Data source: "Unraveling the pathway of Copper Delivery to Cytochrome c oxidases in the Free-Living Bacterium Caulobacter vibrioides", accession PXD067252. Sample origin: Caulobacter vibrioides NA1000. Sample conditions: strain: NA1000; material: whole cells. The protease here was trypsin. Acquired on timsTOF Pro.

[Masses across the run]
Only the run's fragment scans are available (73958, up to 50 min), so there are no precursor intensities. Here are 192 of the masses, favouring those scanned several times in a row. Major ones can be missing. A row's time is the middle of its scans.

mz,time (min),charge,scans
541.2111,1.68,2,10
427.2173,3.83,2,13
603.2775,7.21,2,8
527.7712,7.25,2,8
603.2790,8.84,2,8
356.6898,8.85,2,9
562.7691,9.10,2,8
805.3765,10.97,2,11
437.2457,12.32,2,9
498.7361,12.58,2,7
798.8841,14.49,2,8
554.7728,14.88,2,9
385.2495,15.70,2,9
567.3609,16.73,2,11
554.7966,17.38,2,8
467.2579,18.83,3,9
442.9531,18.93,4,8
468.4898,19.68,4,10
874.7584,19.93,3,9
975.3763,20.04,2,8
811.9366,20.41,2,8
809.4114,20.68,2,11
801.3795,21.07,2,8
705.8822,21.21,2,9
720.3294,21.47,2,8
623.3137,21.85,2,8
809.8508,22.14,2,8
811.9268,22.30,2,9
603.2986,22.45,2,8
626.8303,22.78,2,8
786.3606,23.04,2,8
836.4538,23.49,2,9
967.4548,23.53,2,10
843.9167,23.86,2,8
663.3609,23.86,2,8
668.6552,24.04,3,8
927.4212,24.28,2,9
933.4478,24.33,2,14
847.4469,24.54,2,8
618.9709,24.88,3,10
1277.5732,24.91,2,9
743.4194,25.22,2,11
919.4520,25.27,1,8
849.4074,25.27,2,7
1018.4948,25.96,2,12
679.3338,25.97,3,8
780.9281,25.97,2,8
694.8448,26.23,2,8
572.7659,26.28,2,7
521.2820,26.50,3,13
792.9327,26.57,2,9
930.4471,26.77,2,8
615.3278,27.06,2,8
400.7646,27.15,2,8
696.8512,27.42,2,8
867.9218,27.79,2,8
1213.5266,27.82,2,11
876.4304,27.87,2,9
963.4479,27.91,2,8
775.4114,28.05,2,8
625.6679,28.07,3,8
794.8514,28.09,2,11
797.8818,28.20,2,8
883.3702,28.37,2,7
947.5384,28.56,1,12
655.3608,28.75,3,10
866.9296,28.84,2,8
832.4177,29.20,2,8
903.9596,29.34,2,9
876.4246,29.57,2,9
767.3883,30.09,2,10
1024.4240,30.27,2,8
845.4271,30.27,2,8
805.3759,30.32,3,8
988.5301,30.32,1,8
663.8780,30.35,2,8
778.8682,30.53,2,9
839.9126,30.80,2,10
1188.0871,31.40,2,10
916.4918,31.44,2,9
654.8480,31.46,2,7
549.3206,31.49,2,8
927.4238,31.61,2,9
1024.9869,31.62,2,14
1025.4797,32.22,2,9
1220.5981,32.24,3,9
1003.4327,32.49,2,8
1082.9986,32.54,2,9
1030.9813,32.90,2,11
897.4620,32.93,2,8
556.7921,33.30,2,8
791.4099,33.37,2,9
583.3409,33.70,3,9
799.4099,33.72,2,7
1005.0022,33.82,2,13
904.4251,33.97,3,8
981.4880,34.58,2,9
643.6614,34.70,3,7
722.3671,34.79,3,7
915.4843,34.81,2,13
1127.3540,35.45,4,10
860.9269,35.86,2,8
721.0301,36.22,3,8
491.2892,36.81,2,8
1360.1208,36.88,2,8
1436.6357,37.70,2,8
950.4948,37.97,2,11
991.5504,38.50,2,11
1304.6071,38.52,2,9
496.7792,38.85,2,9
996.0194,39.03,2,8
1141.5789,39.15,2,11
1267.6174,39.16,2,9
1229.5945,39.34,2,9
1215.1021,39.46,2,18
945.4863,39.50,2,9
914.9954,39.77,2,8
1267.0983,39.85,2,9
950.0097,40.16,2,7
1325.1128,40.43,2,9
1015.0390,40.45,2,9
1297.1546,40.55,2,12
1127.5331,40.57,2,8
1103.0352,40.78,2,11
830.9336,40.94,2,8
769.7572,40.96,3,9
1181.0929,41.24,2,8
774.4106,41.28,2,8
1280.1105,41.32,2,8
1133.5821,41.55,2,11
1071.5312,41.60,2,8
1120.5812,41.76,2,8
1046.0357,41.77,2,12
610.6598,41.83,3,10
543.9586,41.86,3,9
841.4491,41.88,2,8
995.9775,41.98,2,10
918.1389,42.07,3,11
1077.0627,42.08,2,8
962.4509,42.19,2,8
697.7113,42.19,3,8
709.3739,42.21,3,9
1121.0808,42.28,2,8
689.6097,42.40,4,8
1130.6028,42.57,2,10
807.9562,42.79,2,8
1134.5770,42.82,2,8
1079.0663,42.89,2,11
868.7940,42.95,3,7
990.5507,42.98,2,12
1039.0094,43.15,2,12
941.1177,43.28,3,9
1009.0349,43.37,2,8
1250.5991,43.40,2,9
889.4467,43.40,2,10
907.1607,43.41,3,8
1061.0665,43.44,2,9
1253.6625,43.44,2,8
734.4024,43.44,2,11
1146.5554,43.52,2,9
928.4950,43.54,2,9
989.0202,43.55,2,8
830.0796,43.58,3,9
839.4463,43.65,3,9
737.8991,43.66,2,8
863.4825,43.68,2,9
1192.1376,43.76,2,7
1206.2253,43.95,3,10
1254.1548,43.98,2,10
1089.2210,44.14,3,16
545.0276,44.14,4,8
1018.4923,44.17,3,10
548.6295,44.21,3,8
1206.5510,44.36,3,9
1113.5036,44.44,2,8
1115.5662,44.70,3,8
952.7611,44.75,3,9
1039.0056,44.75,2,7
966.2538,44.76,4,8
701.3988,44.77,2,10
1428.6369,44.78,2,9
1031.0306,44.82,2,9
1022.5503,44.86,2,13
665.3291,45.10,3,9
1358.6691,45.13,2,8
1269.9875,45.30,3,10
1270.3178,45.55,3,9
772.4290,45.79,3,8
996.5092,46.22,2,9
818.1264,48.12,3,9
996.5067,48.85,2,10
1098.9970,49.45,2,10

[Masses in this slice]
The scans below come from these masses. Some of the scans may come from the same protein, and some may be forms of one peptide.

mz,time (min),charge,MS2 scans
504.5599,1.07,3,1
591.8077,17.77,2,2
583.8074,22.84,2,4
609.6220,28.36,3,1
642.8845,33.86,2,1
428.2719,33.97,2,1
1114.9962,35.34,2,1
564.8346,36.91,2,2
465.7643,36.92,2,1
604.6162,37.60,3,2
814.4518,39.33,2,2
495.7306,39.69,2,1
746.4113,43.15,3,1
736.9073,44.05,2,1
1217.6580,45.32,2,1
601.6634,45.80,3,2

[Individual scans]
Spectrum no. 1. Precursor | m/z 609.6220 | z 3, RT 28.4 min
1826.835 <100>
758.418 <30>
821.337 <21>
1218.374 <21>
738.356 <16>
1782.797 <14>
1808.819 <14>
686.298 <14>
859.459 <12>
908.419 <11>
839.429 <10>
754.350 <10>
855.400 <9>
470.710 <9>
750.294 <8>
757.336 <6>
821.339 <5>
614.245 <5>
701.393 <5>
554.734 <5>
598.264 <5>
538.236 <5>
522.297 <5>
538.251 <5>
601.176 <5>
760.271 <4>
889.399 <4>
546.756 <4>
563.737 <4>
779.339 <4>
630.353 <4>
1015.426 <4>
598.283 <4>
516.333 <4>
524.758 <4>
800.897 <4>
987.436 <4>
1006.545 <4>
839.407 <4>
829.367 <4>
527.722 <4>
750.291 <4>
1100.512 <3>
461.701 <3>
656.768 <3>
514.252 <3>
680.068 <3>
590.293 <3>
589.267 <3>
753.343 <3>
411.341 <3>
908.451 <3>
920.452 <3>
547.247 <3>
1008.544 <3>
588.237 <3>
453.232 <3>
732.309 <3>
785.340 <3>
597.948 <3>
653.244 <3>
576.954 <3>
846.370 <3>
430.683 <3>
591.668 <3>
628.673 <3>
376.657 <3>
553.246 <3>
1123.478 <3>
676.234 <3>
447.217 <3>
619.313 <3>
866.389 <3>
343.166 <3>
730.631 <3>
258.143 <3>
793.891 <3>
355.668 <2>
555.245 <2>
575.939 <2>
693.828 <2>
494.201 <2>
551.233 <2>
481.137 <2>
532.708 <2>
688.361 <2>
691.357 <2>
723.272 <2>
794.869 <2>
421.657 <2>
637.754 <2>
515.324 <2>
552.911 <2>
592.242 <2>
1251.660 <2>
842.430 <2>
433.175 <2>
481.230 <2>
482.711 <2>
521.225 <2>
Peaks accounted for: 514.252 (b5-CH4SO) | 515.324 (y4) | 554.734 (b11-H2O^2) | 563.737 (b11^2) | 630.353 (y5) | 656.768 (b13^2) | 686.298 (b7-CH4SO) | 701.393 (y6) | 750.294 (b7) | 757.336 (b8-CH4SO) | 758.418 (y7) | 821.337 (b8) | 842.430 (y8-NH3) | 859.459 (y8)
Suggested sequence: HM(+15.99)GHVGDAFTGADLVQR, probability 0.90
Likely interfering peptide: TTC(+57.02)TGVEM(+15.99)FR, 2+, precursor 609.27. Ions: 598.264 (y4) | 754.350 (y6) | 855.400 (y7) | 1015.426 (y8)

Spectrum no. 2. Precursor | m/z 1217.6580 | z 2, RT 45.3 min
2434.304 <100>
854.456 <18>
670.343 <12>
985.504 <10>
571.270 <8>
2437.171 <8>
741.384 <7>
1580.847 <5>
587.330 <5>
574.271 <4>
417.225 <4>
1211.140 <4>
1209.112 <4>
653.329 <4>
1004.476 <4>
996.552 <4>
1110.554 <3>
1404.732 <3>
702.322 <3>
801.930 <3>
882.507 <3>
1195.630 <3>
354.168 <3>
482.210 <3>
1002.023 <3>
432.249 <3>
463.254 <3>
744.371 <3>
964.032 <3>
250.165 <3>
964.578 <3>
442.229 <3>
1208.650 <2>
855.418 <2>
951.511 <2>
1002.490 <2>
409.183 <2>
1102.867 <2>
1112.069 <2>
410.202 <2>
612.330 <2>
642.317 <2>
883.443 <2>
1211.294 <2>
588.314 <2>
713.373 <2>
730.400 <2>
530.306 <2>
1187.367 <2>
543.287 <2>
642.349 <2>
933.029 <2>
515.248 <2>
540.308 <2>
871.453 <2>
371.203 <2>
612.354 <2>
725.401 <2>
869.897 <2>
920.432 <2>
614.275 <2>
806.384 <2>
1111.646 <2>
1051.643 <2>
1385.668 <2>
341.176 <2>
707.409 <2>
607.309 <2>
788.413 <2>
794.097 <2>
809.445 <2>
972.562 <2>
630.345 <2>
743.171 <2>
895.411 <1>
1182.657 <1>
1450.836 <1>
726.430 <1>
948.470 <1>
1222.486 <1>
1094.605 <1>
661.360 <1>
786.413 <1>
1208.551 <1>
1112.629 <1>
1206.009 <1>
Peaks accounted for: 354.168 (b3-H2O) | 417.225 (y3) | 530.306 (y4) | 571.270 (b6) | 587.330 (y5) | 670.343 (b7) | 725.401 (y15^2) | 741.384 (b8) | 854.456 (b9) | 985.504 (b10) | 996.552 (y21^2) | 1094.605 (y11-NH3) | 1182.657 (y12) | 1195.630 (b12) | 1208.650 (prec-H2O^2) | 1580.847 (y16) | 2434.304 (prec)
Suggested sequence: LEEAGAVAIMPLGAPIGSGLGIQNR, probability 0.90

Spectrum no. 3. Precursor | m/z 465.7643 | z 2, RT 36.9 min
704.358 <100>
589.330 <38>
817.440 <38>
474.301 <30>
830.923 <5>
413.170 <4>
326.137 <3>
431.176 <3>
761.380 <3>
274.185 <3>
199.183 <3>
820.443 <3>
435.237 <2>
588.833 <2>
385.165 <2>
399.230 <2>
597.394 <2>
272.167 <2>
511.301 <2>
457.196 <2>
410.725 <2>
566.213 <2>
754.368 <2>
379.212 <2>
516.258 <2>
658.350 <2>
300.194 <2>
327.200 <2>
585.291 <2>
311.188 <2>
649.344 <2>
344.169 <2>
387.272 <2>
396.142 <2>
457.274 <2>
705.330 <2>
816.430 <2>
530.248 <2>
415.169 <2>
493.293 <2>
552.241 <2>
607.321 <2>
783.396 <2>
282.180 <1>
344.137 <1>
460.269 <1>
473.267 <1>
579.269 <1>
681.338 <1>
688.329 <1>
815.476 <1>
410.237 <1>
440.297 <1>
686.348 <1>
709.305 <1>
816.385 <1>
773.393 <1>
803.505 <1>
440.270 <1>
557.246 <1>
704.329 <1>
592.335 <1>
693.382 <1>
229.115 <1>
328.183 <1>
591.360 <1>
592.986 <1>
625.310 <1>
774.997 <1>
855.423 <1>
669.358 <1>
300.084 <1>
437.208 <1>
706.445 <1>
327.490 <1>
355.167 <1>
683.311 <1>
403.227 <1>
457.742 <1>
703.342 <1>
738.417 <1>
Peaks accounted for: 199.183 (a2) | 274.185 (y2) | 282.180 (int. SIV-H2O) | 300.194 (int. SIV) | 344.169 (y6-NH3^2) | 387.272 (y3) | 431.176 (int. IDDS) | 457.274 (y4-NH3) | 474.301 (y4) | 589.330 (y5) | 686.348 (y6-H2O) | 704.358 (y6) | 817.440 (y7)
Suggested sequence: LIDDSIVR, probability 0.99

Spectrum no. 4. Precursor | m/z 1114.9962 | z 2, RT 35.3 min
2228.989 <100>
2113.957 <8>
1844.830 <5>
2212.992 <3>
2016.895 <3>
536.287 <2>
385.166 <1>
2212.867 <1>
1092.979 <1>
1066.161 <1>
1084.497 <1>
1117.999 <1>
Peaks accounted for: 385.166 (b4) | 536.287 (y4) | 1844.830 (y15) | 2016.895 (y17) | 2113.957 (y18) | 2228.989 (prec)
Suggested sequence: DPATPQFTDHYFTGDYPTR, probability 0.60

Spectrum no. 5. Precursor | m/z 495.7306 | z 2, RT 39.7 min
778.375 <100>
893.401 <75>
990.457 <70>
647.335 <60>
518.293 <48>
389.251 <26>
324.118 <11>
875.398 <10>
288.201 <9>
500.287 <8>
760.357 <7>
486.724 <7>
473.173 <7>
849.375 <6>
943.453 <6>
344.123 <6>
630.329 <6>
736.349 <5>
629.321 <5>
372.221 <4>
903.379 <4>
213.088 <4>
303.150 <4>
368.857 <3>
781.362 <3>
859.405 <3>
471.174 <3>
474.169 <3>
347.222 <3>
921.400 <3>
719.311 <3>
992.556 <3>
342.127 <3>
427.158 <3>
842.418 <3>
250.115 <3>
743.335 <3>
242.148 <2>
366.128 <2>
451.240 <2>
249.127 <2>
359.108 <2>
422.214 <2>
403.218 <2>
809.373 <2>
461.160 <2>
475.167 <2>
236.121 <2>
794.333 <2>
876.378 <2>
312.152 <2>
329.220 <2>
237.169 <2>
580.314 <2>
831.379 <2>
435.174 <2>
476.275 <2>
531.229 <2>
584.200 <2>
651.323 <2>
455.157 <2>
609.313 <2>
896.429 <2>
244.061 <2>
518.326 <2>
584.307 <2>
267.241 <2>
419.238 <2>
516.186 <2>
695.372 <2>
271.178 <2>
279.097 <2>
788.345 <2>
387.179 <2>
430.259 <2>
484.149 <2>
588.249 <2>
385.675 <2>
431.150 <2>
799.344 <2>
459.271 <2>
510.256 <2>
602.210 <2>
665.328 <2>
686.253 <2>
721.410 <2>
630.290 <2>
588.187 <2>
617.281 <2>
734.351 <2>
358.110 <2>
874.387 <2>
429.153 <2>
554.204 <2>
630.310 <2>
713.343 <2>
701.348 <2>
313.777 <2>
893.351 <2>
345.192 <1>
Peaks accounted for: 213.088 (b2) | 271.178 (y2-NH3) | 288.201 (y2) | 344.123 (b3) | 372.221 (y3-NH3) | 389.251 (y3) | 455.157 (b4-H2O) | 473.173 (b4) | 486.724 (prec-H2O^2) | 500.287 (y4-H2O) | 518.293 (y4) | 584.200 (b5-H2O) | 602.210 (b5) | 629.321 (y5-H2O) | 630.310 (y5-NH3) | 647.335 (y5) | 760.357 (y6-H2O) | 778.375 (y6) | 875.398 (y7-H2O) | 876.378 (y7-NH3) | 893.401 (y7) | 990.457 (prec)
Suggested sequence: PDMEETLR, probability 0.99

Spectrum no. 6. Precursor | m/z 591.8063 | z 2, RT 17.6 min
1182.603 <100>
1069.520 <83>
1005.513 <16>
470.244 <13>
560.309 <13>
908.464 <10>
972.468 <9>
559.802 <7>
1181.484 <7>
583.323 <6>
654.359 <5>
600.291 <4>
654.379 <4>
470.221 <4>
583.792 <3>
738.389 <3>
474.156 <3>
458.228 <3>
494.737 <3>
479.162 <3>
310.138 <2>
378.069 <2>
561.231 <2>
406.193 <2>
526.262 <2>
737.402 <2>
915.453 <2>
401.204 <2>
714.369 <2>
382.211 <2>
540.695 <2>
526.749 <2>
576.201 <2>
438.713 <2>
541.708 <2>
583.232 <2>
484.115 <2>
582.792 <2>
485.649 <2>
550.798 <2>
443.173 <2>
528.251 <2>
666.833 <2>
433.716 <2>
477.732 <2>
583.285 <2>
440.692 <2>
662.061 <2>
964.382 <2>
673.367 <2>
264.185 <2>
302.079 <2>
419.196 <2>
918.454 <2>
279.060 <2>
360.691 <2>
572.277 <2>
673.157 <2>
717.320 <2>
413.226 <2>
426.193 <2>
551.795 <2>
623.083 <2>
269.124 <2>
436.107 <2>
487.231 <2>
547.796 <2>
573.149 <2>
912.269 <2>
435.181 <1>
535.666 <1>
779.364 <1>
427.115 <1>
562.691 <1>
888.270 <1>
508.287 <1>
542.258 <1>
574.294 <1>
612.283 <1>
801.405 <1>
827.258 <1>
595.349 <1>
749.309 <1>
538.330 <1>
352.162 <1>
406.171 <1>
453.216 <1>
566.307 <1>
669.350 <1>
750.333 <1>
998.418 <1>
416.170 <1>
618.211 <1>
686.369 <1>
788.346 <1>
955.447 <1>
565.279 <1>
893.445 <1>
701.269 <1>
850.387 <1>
Peaks accounted for: 269.124 (int. PGN) | 382.211 (b4) | 401.204 (y7^2) | 413.226 (y3) | 453.216 (y4-NH3) | 458.228 (y8^2) | 470.244 (y4) | 477.732 (y9-H2O^2) | 526.262 (y10-H2O^2) | 526.749 (y10-NH3^2) | 566.307 (y5-NH3) | 582.792 (prec-H2O^2) | 583.285 (prec-NH3^2) | 583.323 (y5) | 600.291 (b6) | 654.359 (y6) | 737.402 (y7-CH4SO) | 801.405 (y7) | 908.464 (y9-CH4SO) | 915.453 (y8) | 955.447 (y9-NH3) | 972.468 (y9) | 1069.520 (y10) | 1182.603 (prec)
Suggested sequence: LPGNM(+15.99)AIGHTR, probability 0.99

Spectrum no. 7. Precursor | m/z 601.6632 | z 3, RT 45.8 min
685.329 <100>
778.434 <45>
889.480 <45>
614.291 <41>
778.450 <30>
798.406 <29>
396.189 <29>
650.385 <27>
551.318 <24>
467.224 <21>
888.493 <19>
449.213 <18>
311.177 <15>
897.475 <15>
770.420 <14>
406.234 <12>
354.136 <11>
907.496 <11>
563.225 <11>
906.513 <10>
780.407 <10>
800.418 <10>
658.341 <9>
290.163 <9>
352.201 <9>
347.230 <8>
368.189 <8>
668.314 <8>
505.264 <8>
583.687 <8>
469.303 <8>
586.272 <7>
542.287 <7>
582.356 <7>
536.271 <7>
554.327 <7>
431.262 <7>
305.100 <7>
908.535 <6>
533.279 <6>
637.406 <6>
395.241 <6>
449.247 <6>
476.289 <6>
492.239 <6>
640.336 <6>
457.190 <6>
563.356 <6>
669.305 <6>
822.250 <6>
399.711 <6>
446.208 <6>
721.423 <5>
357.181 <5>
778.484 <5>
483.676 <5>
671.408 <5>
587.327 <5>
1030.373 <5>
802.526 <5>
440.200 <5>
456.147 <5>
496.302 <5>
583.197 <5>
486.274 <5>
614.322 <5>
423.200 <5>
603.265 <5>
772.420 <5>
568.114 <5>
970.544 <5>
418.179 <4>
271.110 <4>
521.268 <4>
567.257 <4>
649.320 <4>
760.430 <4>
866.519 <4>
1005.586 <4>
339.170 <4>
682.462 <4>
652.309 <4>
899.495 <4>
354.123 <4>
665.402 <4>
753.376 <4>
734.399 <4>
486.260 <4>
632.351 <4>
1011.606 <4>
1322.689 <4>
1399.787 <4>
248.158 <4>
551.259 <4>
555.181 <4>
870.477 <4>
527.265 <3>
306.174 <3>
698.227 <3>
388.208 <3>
Peaks accounted for: 248.158 (y2) | 347.230 (y3) | 354.136 (b3) | 399.711 (b7^2) | 431.262 (int. FALV) | 449.213 (b4-H2O) | 449.247 (b8^2) | 467.224 (b4) | 476.289 (y4-H2O) | 533.279 (b10-NH3^2) | 551.318 (y5) | 614.291 (b5) | 650.385 (y6) | 685.329 (b6) | 721.423 (y7) | 760.430 (y8-H2O) | 770.420 (a7) | 778.450 (y8) | 780.407 (b7-H2O) | 798.406 (b7) | 888.493 (y9-H2O) | 889.480 (y9-NH3) | 897.475 (b8) | 906.513 (y9) | 1005.586 (y10)
Suggested sequence: DHTLFALVQGAVGFVTK, probability 0.99

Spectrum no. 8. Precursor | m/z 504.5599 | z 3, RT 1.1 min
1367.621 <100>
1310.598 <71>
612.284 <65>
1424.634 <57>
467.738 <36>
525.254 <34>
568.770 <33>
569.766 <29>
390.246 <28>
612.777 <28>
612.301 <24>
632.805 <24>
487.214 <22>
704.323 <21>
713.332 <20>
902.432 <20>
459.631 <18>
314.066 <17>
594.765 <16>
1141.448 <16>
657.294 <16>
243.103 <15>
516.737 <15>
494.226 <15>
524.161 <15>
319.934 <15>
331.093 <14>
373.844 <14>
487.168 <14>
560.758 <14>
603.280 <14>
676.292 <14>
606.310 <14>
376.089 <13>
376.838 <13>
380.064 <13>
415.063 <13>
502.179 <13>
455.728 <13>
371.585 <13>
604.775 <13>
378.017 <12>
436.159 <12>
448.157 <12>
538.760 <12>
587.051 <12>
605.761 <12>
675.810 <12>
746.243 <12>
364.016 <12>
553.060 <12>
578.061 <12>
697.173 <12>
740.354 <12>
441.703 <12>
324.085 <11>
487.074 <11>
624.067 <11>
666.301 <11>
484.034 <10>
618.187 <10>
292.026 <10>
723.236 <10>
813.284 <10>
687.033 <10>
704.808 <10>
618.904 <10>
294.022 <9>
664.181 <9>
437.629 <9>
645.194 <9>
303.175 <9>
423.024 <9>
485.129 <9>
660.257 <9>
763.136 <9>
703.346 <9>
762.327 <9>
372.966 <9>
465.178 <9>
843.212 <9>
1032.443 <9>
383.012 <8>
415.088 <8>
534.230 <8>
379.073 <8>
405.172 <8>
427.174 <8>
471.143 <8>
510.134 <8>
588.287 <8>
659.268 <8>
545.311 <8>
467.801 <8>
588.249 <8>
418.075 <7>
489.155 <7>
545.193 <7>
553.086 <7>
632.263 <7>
Peaks accounted for: 390.246 (y3) | 467.738 (y8^2) | 516.737 (y9-NH3^2) | 525.254 (y9^2) | 568.770 (y10^2) | 603.280 (y11-H2O^2) | 612.284 (y11^2) | 675.810 (y13-NH3^2) | 703.346 (y6-H2O) | 704.323 (y6-NH3) | 1310.598 (y12) | 1367.621 (y13) | 1424.634 (y14)
Suggested sequence: SGGSSSN(+0.98)GRDSESKR, probability 0.99

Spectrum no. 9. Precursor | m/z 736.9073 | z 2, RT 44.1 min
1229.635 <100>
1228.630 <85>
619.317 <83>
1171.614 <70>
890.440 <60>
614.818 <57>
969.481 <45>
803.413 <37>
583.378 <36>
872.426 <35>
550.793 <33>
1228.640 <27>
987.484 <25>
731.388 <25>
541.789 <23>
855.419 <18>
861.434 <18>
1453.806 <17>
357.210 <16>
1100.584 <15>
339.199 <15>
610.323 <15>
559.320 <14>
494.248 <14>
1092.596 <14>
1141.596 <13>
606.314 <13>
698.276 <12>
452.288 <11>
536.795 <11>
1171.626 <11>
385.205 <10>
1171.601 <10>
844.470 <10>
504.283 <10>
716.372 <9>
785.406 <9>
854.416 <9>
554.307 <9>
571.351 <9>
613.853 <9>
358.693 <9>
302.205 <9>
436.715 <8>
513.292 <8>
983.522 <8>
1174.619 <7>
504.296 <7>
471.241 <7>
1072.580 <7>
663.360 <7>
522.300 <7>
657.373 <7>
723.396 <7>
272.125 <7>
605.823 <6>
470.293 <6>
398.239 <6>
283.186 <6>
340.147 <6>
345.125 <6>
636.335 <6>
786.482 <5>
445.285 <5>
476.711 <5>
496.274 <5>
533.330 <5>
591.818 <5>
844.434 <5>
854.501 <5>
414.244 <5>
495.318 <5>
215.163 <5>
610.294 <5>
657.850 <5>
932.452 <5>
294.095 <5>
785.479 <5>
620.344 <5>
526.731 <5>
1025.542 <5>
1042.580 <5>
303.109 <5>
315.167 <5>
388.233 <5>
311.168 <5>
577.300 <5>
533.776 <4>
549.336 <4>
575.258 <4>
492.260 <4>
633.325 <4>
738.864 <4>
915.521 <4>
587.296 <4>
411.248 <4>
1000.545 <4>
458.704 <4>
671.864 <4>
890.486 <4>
Peaks accounted for: 272.125 (int. PSS) | 302.205 (y3) | 385.205 (int. SSPL) | 436.715 (b8-H2O^2) | 452.288 (int. PLAGL) | 494.248 (b9^2) | 504.296 (b4) | 541.789 (b10-H2O^2) | 550.793 (b10^2) | 577.300 (b11-H2O^2) | 583.378 (y6) | 605.823 (b12-H2O^2) | 606.314 (b12-NH3^2) | 614.818 (b12^2) | 619.317 (b5) | 716.372 (b6) | 785.406 (b7-H2O) | 803.413 (b7) | 854.501 (y9) | 872.426 (b8-H2O) | 890.440 (b8) | 969.481 (b9-H2O) | 987.484 (b9) | 1072.580 (a10) | 1100.584 (b10) | 1171.614 (b11) | 1228.630 (b12) | 1229.635 (b12 iso1)
Suggested sequence: RLYADPSSPLAGLI, probability 0.99

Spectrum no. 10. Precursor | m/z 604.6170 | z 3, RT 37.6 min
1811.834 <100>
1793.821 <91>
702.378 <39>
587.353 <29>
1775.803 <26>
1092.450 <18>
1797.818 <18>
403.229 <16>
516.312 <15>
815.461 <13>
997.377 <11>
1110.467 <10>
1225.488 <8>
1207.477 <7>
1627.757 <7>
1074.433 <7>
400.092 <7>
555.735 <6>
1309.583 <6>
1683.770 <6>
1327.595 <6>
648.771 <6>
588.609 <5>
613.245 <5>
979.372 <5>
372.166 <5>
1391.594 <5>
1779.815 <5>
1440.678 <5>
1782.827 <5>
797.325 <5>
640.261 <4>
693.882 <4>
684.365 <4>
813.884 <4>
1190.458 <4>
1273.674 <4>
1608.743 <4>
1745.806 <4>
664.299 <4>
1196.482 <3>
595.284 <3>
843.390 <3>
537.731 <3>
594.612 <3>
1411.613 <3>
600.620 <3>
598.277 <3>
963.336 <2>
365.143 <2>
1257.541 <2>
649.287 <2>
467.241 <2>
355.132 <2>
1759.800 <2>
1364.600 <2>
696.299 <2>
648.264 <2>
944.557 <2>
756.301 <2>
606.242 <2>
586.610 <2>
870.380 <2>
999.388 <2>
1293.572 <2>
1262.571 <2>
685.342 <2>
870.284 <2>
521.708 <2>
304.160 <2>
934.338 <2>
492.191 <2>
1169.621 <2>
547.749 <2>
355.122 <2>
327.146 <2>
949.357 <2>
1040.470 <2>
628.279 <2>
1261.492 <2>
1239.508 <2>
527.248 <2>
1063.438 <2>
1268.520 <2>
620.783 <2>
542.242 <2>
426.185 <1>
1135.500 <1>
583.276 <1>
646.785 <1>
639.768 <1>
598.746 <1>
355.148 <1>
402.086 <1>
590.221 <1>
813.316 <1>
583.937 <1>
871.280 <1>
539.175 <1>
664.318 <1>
Peaks accounted for: none made
Suggested sequence: no confident match

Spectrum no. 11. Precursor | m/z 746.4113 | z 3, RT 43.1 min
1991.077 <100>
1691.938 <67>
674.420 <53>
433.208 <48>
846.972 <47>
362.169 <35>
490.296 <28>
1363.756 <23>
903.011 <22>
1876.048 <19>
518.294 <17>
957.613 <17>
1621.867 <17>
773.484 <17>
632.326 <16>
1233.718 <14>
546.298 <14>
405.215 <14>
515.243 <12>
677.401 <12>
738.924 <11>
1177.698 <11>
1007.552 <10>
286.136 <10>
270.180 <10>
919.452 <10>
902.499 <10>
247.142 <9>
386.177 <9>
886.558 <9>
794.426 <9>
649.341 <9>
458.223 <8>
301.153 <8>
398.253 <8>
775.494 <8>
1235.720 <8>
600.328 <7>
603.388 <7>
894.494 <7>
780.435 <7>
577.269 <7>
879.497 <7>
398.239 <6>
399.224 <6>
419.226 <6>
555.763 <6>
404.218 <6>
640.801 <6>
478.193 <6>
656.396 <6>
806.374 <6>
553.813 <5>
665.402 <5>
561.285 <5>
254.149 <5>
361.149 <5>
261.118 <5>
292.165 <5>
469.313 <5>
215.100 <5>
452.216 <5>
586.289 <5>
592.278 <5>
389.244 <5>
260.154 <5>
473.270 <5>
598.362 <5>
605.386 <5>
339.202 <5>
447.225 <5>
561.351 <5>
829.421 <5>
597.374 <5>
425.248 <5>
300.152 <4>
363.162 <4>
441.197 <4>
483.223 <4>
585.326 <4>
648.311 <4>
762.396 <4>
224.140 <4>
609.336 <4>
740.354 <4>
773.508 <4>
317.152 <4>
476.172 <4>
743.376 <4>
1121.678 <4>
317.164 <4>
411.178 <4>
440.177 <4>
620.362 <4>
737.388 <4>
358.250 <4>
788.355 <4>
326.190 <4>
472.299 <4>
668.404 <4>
Peaks accounted for: 215.100 (int. VD) | 247.142 (b2) | 300.152 (int. DAI) | 362.169 (b3) | 389.244 (y3) | 399.224 (int. VDAI) | 405.215 (a4) | 433.208 (b4) | 458.223 (int. SQIE) | 473.270 (y4-NH3) | 490.296 (y4) | 518.294 (a5) | 546.298 (b5) | 603.388 (y5) | 609.336 (y12-NH3^2) | 674.420 (y6) | 738.924 (y14^2) | 743.376 (b7-H2O) | 773.484 (y7) | 794.426 (y15-NH3^2) | 886.558 (y8) | 894.494 (y17-NH3^2) | 903.011 (y17^2) | 957.613 (y9) | 1177.698 (y11) | 1363.756 (y13) | 1691.938 (y16) | 1876.048 (y18) | 1991.077 (y19)
Suggested sequence: FVDAISQIEGGYALVAITNKK, probability 0.99

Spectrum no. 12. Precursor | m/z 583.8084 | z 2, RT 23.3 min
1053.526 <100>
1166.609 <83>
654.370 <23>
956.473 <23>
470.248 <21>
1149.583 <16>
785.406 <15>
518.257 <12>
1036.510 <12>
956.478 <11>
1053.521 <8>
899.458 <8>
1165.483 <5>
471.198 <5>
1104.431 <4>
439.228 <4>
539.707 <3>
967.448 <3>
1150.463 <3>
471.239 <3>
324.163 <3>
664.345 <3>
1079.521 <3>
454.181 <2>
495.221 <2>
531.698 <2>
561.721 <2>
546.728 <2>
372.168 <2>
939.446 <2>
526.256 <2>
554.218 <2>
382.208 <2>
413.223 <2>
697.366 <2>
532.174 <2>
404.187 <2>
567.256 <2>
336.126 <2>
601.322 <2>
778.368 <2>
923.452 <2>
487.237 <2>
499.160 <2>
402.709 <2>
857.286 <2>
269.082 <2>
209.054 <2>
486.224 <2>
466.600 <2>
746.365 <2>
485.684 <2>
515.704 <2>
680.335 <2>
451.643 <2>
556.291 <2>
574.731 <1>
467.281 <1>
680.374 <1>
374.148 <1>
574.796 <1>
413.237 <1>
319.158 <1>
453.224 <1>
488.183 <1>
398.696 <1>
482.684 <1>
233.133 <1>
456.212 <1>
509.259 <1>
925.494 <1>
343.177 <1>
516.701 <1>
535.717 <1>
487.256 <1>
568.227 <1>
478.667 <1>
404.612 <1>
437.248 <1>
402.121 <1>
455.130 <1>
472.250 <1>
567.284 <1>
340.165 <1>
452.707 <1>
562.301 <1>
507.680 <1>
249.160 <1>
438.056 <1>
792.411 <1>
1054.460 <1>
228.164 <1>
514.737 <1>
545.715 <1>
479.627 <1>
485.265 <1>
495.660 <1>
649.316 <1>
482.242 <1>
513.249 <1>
Against scan 6, this peptide measures about 16.00 Da lighter. Recurring here: scan 6's b4, y3, y4 and y6. Moved by the same mass: that scan's y7 to 785.406, y8 to 899.458, y9 to 956.473, y10 to 1053.526.
Peaks accounted for: 374.148 (int. GNMA) | 382.208 (b4) | 413.223 (y3) | 453.224 (y4-NH3) | 470.248 (y4) | 513.249 (b5) | 518.257 (y10-H2O^2) | 567.256 (b6-NH3) | 574.796 (prec-H2O^2) | 654.370 (y6) | 680.335 (b7-NH3) | 697.366 (b7) | 785.406 (y7) | 899.458 (y8) | 939.446 (y9-NH3) | 956.473 (y9) | 1036.510 (y10-NH3) | 1053.526 (y10) | 1166.609 (prec)
Suggested sequence: LPGNMAIGHTR, probability 0.99

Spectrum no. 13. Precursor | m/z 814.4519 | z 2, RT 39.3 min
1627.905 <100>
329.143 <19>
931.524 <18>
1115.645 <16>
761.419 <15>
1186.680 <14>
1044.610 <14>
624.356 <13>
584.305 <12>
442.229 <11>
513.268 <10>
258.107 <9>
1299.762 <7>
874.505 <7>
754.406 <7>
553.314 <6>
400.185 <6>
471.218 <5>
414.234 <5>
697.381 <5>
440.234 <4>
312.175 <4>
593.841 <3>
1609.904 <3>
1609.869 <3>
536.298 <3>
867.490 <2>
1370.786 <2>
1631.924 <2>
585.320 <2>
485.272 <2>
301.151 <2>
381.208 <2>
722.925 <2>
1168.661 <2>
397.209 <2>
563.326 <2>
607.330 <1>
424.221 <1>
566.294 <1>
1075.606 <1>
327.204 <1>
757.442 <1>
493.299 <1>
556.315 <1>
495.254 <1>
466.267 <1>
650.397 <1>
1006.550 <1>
Peaks accounted for: 258.107 (b3) | 301.151 (a4) | 312.175 (y2) | 327.204 (int. AAAI) | 329.143 (b4) | 414.234 (a5) | 424.221 (b5-H2O) | 440.234 (y3) | 442.229 (b5) | 466.267 (y8^2) | 485.272 (a6) | 495.254 (b6-H2O) | 513.268 (b6) | 536.298 (y4-NH3) | 553.314 (y4) | 566.294 (b7-H2O) | 584.305 (b7) | 585.320 (y11-NH3^2) | 593.841 (y11^2) | 607.330 (y5-NH3) | 624.356 (y5) | 650.397 (y12^2) | 697.381 (b8) | 754.406 (b9) | 761.419 (y6) | 867.490 (b10) | 874.505 (y7) | 931.524 (y8) | 1044.610 (y9) | 1075.606 (b12) | 1115.645 (y10) | 1186.680 (y11) | 1299.762 (y12) | 1370.786 (y13) | 1627.905 (prec)
Suggested sequence: DAAAIAALGLHALQHR, probability 0.99

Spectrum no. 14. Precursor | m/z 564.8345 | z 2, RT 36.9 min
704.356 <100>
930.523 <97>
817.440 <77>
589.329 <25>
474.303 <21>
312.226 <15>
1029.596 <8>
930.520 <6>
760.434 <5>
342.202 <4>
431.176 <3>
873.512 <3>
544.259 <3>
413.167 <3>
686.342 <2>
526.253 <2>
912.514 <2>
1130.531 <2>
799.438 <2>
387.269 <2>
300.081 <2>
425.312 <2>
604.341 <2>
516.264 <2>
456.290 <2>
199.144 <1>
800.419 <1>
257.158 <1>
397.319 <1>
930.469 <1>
Against scan 3, the neutral mass is about 198.14 Da heavier. The peaks in common include scan 3's y3, y4, y5, y6 and y7.
Peaks accounted for: 199.144 (b2) | 257.158 (y2-NH3) | 312.226 (b3) | 342.202 (int. LID) | 387.269 (y3) | 397.319 (a4) | 425.312 (b4) | 431.176 (int. IDDS) | 456.290 (y4-H2O) | 474.303 (y4) | 589.329 (y5) | 686.342 (y6-H2O) | 704.356 (y6) | 800.419 (y7-NH3) | 817.440 (y7) | 912.514 (y8-H2O) | 930.523 (y8) | 1029.596 (y9)
Suggested sequence: VVLIDDSIVR, probability 0.99

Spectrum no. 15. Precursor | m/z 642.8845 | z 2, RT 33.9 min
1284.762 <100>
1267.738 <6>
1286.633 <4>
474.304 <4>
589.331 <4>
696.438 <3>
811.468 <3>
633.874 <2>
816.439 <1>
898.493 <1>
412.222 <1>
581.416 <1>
Against scan 14, the neutral mass is about 156.10 Da heavier. Shared peaks include that scan's y4 and y5. Moved by the same mass: that scan's b4 to 581.416 (b5 here).
Peaks accounted for: 474.304 (y4) | 581.416 (b5) | 589.331 (y5) | 633.874 (prec-H2O^2) | 696.438 (b6) | 811.468 (b7) | 898.493 (b8) | 1284.762 (prec)
Suggested sequence: RVVLIDDSIVR, probability 0.90

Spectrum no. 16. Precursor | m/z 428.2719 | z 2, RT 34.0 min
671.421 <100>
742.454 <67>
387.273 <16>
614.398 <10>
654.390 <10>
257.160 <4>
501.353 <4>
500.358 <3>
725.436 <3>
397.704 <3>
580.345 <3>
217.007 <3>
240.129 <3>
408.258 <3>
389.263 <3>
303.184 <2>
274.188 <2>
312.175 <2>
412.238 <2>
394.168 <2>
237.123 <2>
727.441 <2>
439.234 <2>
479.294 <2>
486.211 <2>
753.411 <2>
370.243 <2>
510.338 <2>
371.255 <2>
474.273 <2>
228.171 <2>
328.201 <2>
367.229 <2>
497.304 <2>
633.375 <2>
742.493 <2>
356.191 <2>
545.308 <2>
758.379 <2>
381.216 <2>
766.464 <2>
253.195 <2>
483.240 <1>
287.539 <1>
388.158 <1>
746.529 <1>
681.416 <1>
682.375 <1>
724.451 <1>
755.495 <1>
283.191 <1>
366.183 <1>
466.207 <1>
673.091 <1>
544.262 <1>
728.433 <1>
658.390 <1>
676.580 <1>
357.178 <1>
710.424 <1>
Peaks accounted for: 257.160 (y2-NH3) | 274.188 (y2) | 328.201 (a4) | 356.191 (b4) | 370.243 (y3-NH3) | 387.273 (y3) | 500.358 (y4) | 614.398 (y5) | 654.390 (y6-NH3) | 671.421 (y6) | 681.416 (b7) | 725.436 (y7-NH3) | 742.454 (y7)
Suggested sequence: LAGNILVR, probability 0.99

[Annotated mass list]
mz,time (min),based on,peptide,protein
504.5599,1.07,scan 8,SGGSSSN(+0.98)GRDSESKR,rpmA
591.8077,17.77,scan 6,LPGNM(+15.99)AIGHTR,purF
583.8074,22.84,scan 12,LPGNMAIGHTR,purF
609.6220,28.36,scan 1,HM(+15.99)GHVGDAFTGADLVQR,purF
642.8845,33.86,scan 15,RVVLIDDSIVR,purF
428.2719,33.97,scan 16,LAGNILVR,rpmA
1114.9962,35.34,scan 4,DPATPQFTDHYFTGDYPTR (uncertain),"purF, if the peptide is right"
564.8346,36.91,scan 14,VVLIDDSIVR,purF
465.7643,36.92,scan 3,LIDDSIVR,purF
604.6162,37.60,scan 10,no label,-
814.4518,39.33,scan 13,DAAAIAALGLHALQHR,purF
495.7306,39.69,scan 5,PDMEETLR,thiG
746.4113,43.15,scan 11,FVDAISQIEGGYALVAITNKK,purF
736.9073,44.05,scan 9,RLYADPSSPLAGLI,thiG
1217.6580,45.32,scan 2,LEEAGAVAIMPLGAPIGSGLGIQNR,thiG
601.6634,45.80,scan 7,DHTLFALVQGAVGFVTK,rpmA

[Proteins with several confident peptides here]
- Scans 1, 3, 6, 11, 12, 13, 14 and 15: 7 peptides of Amidophosphoribosyltransferase (purF, A0A0H3C8U0). These scans cover residues 38-53, 73-100, 174-194 and 367-377 of its 500 residues. Scan 4 may belong here too.
- Scans 2, 5 and 9: 3 peptides of Thiazole synthase (thiG, B8GWN0). These scans cover residues 124-131, 157-181 and 256-269 of its 269 residues.
- Scans 7, 8 and 16: 3 peptides of Large ribosomal subunit protein bL27 (rpmA, B8GYX1). These scans cover residues 6-20, 32-39 and 56-72 of its 89 residues.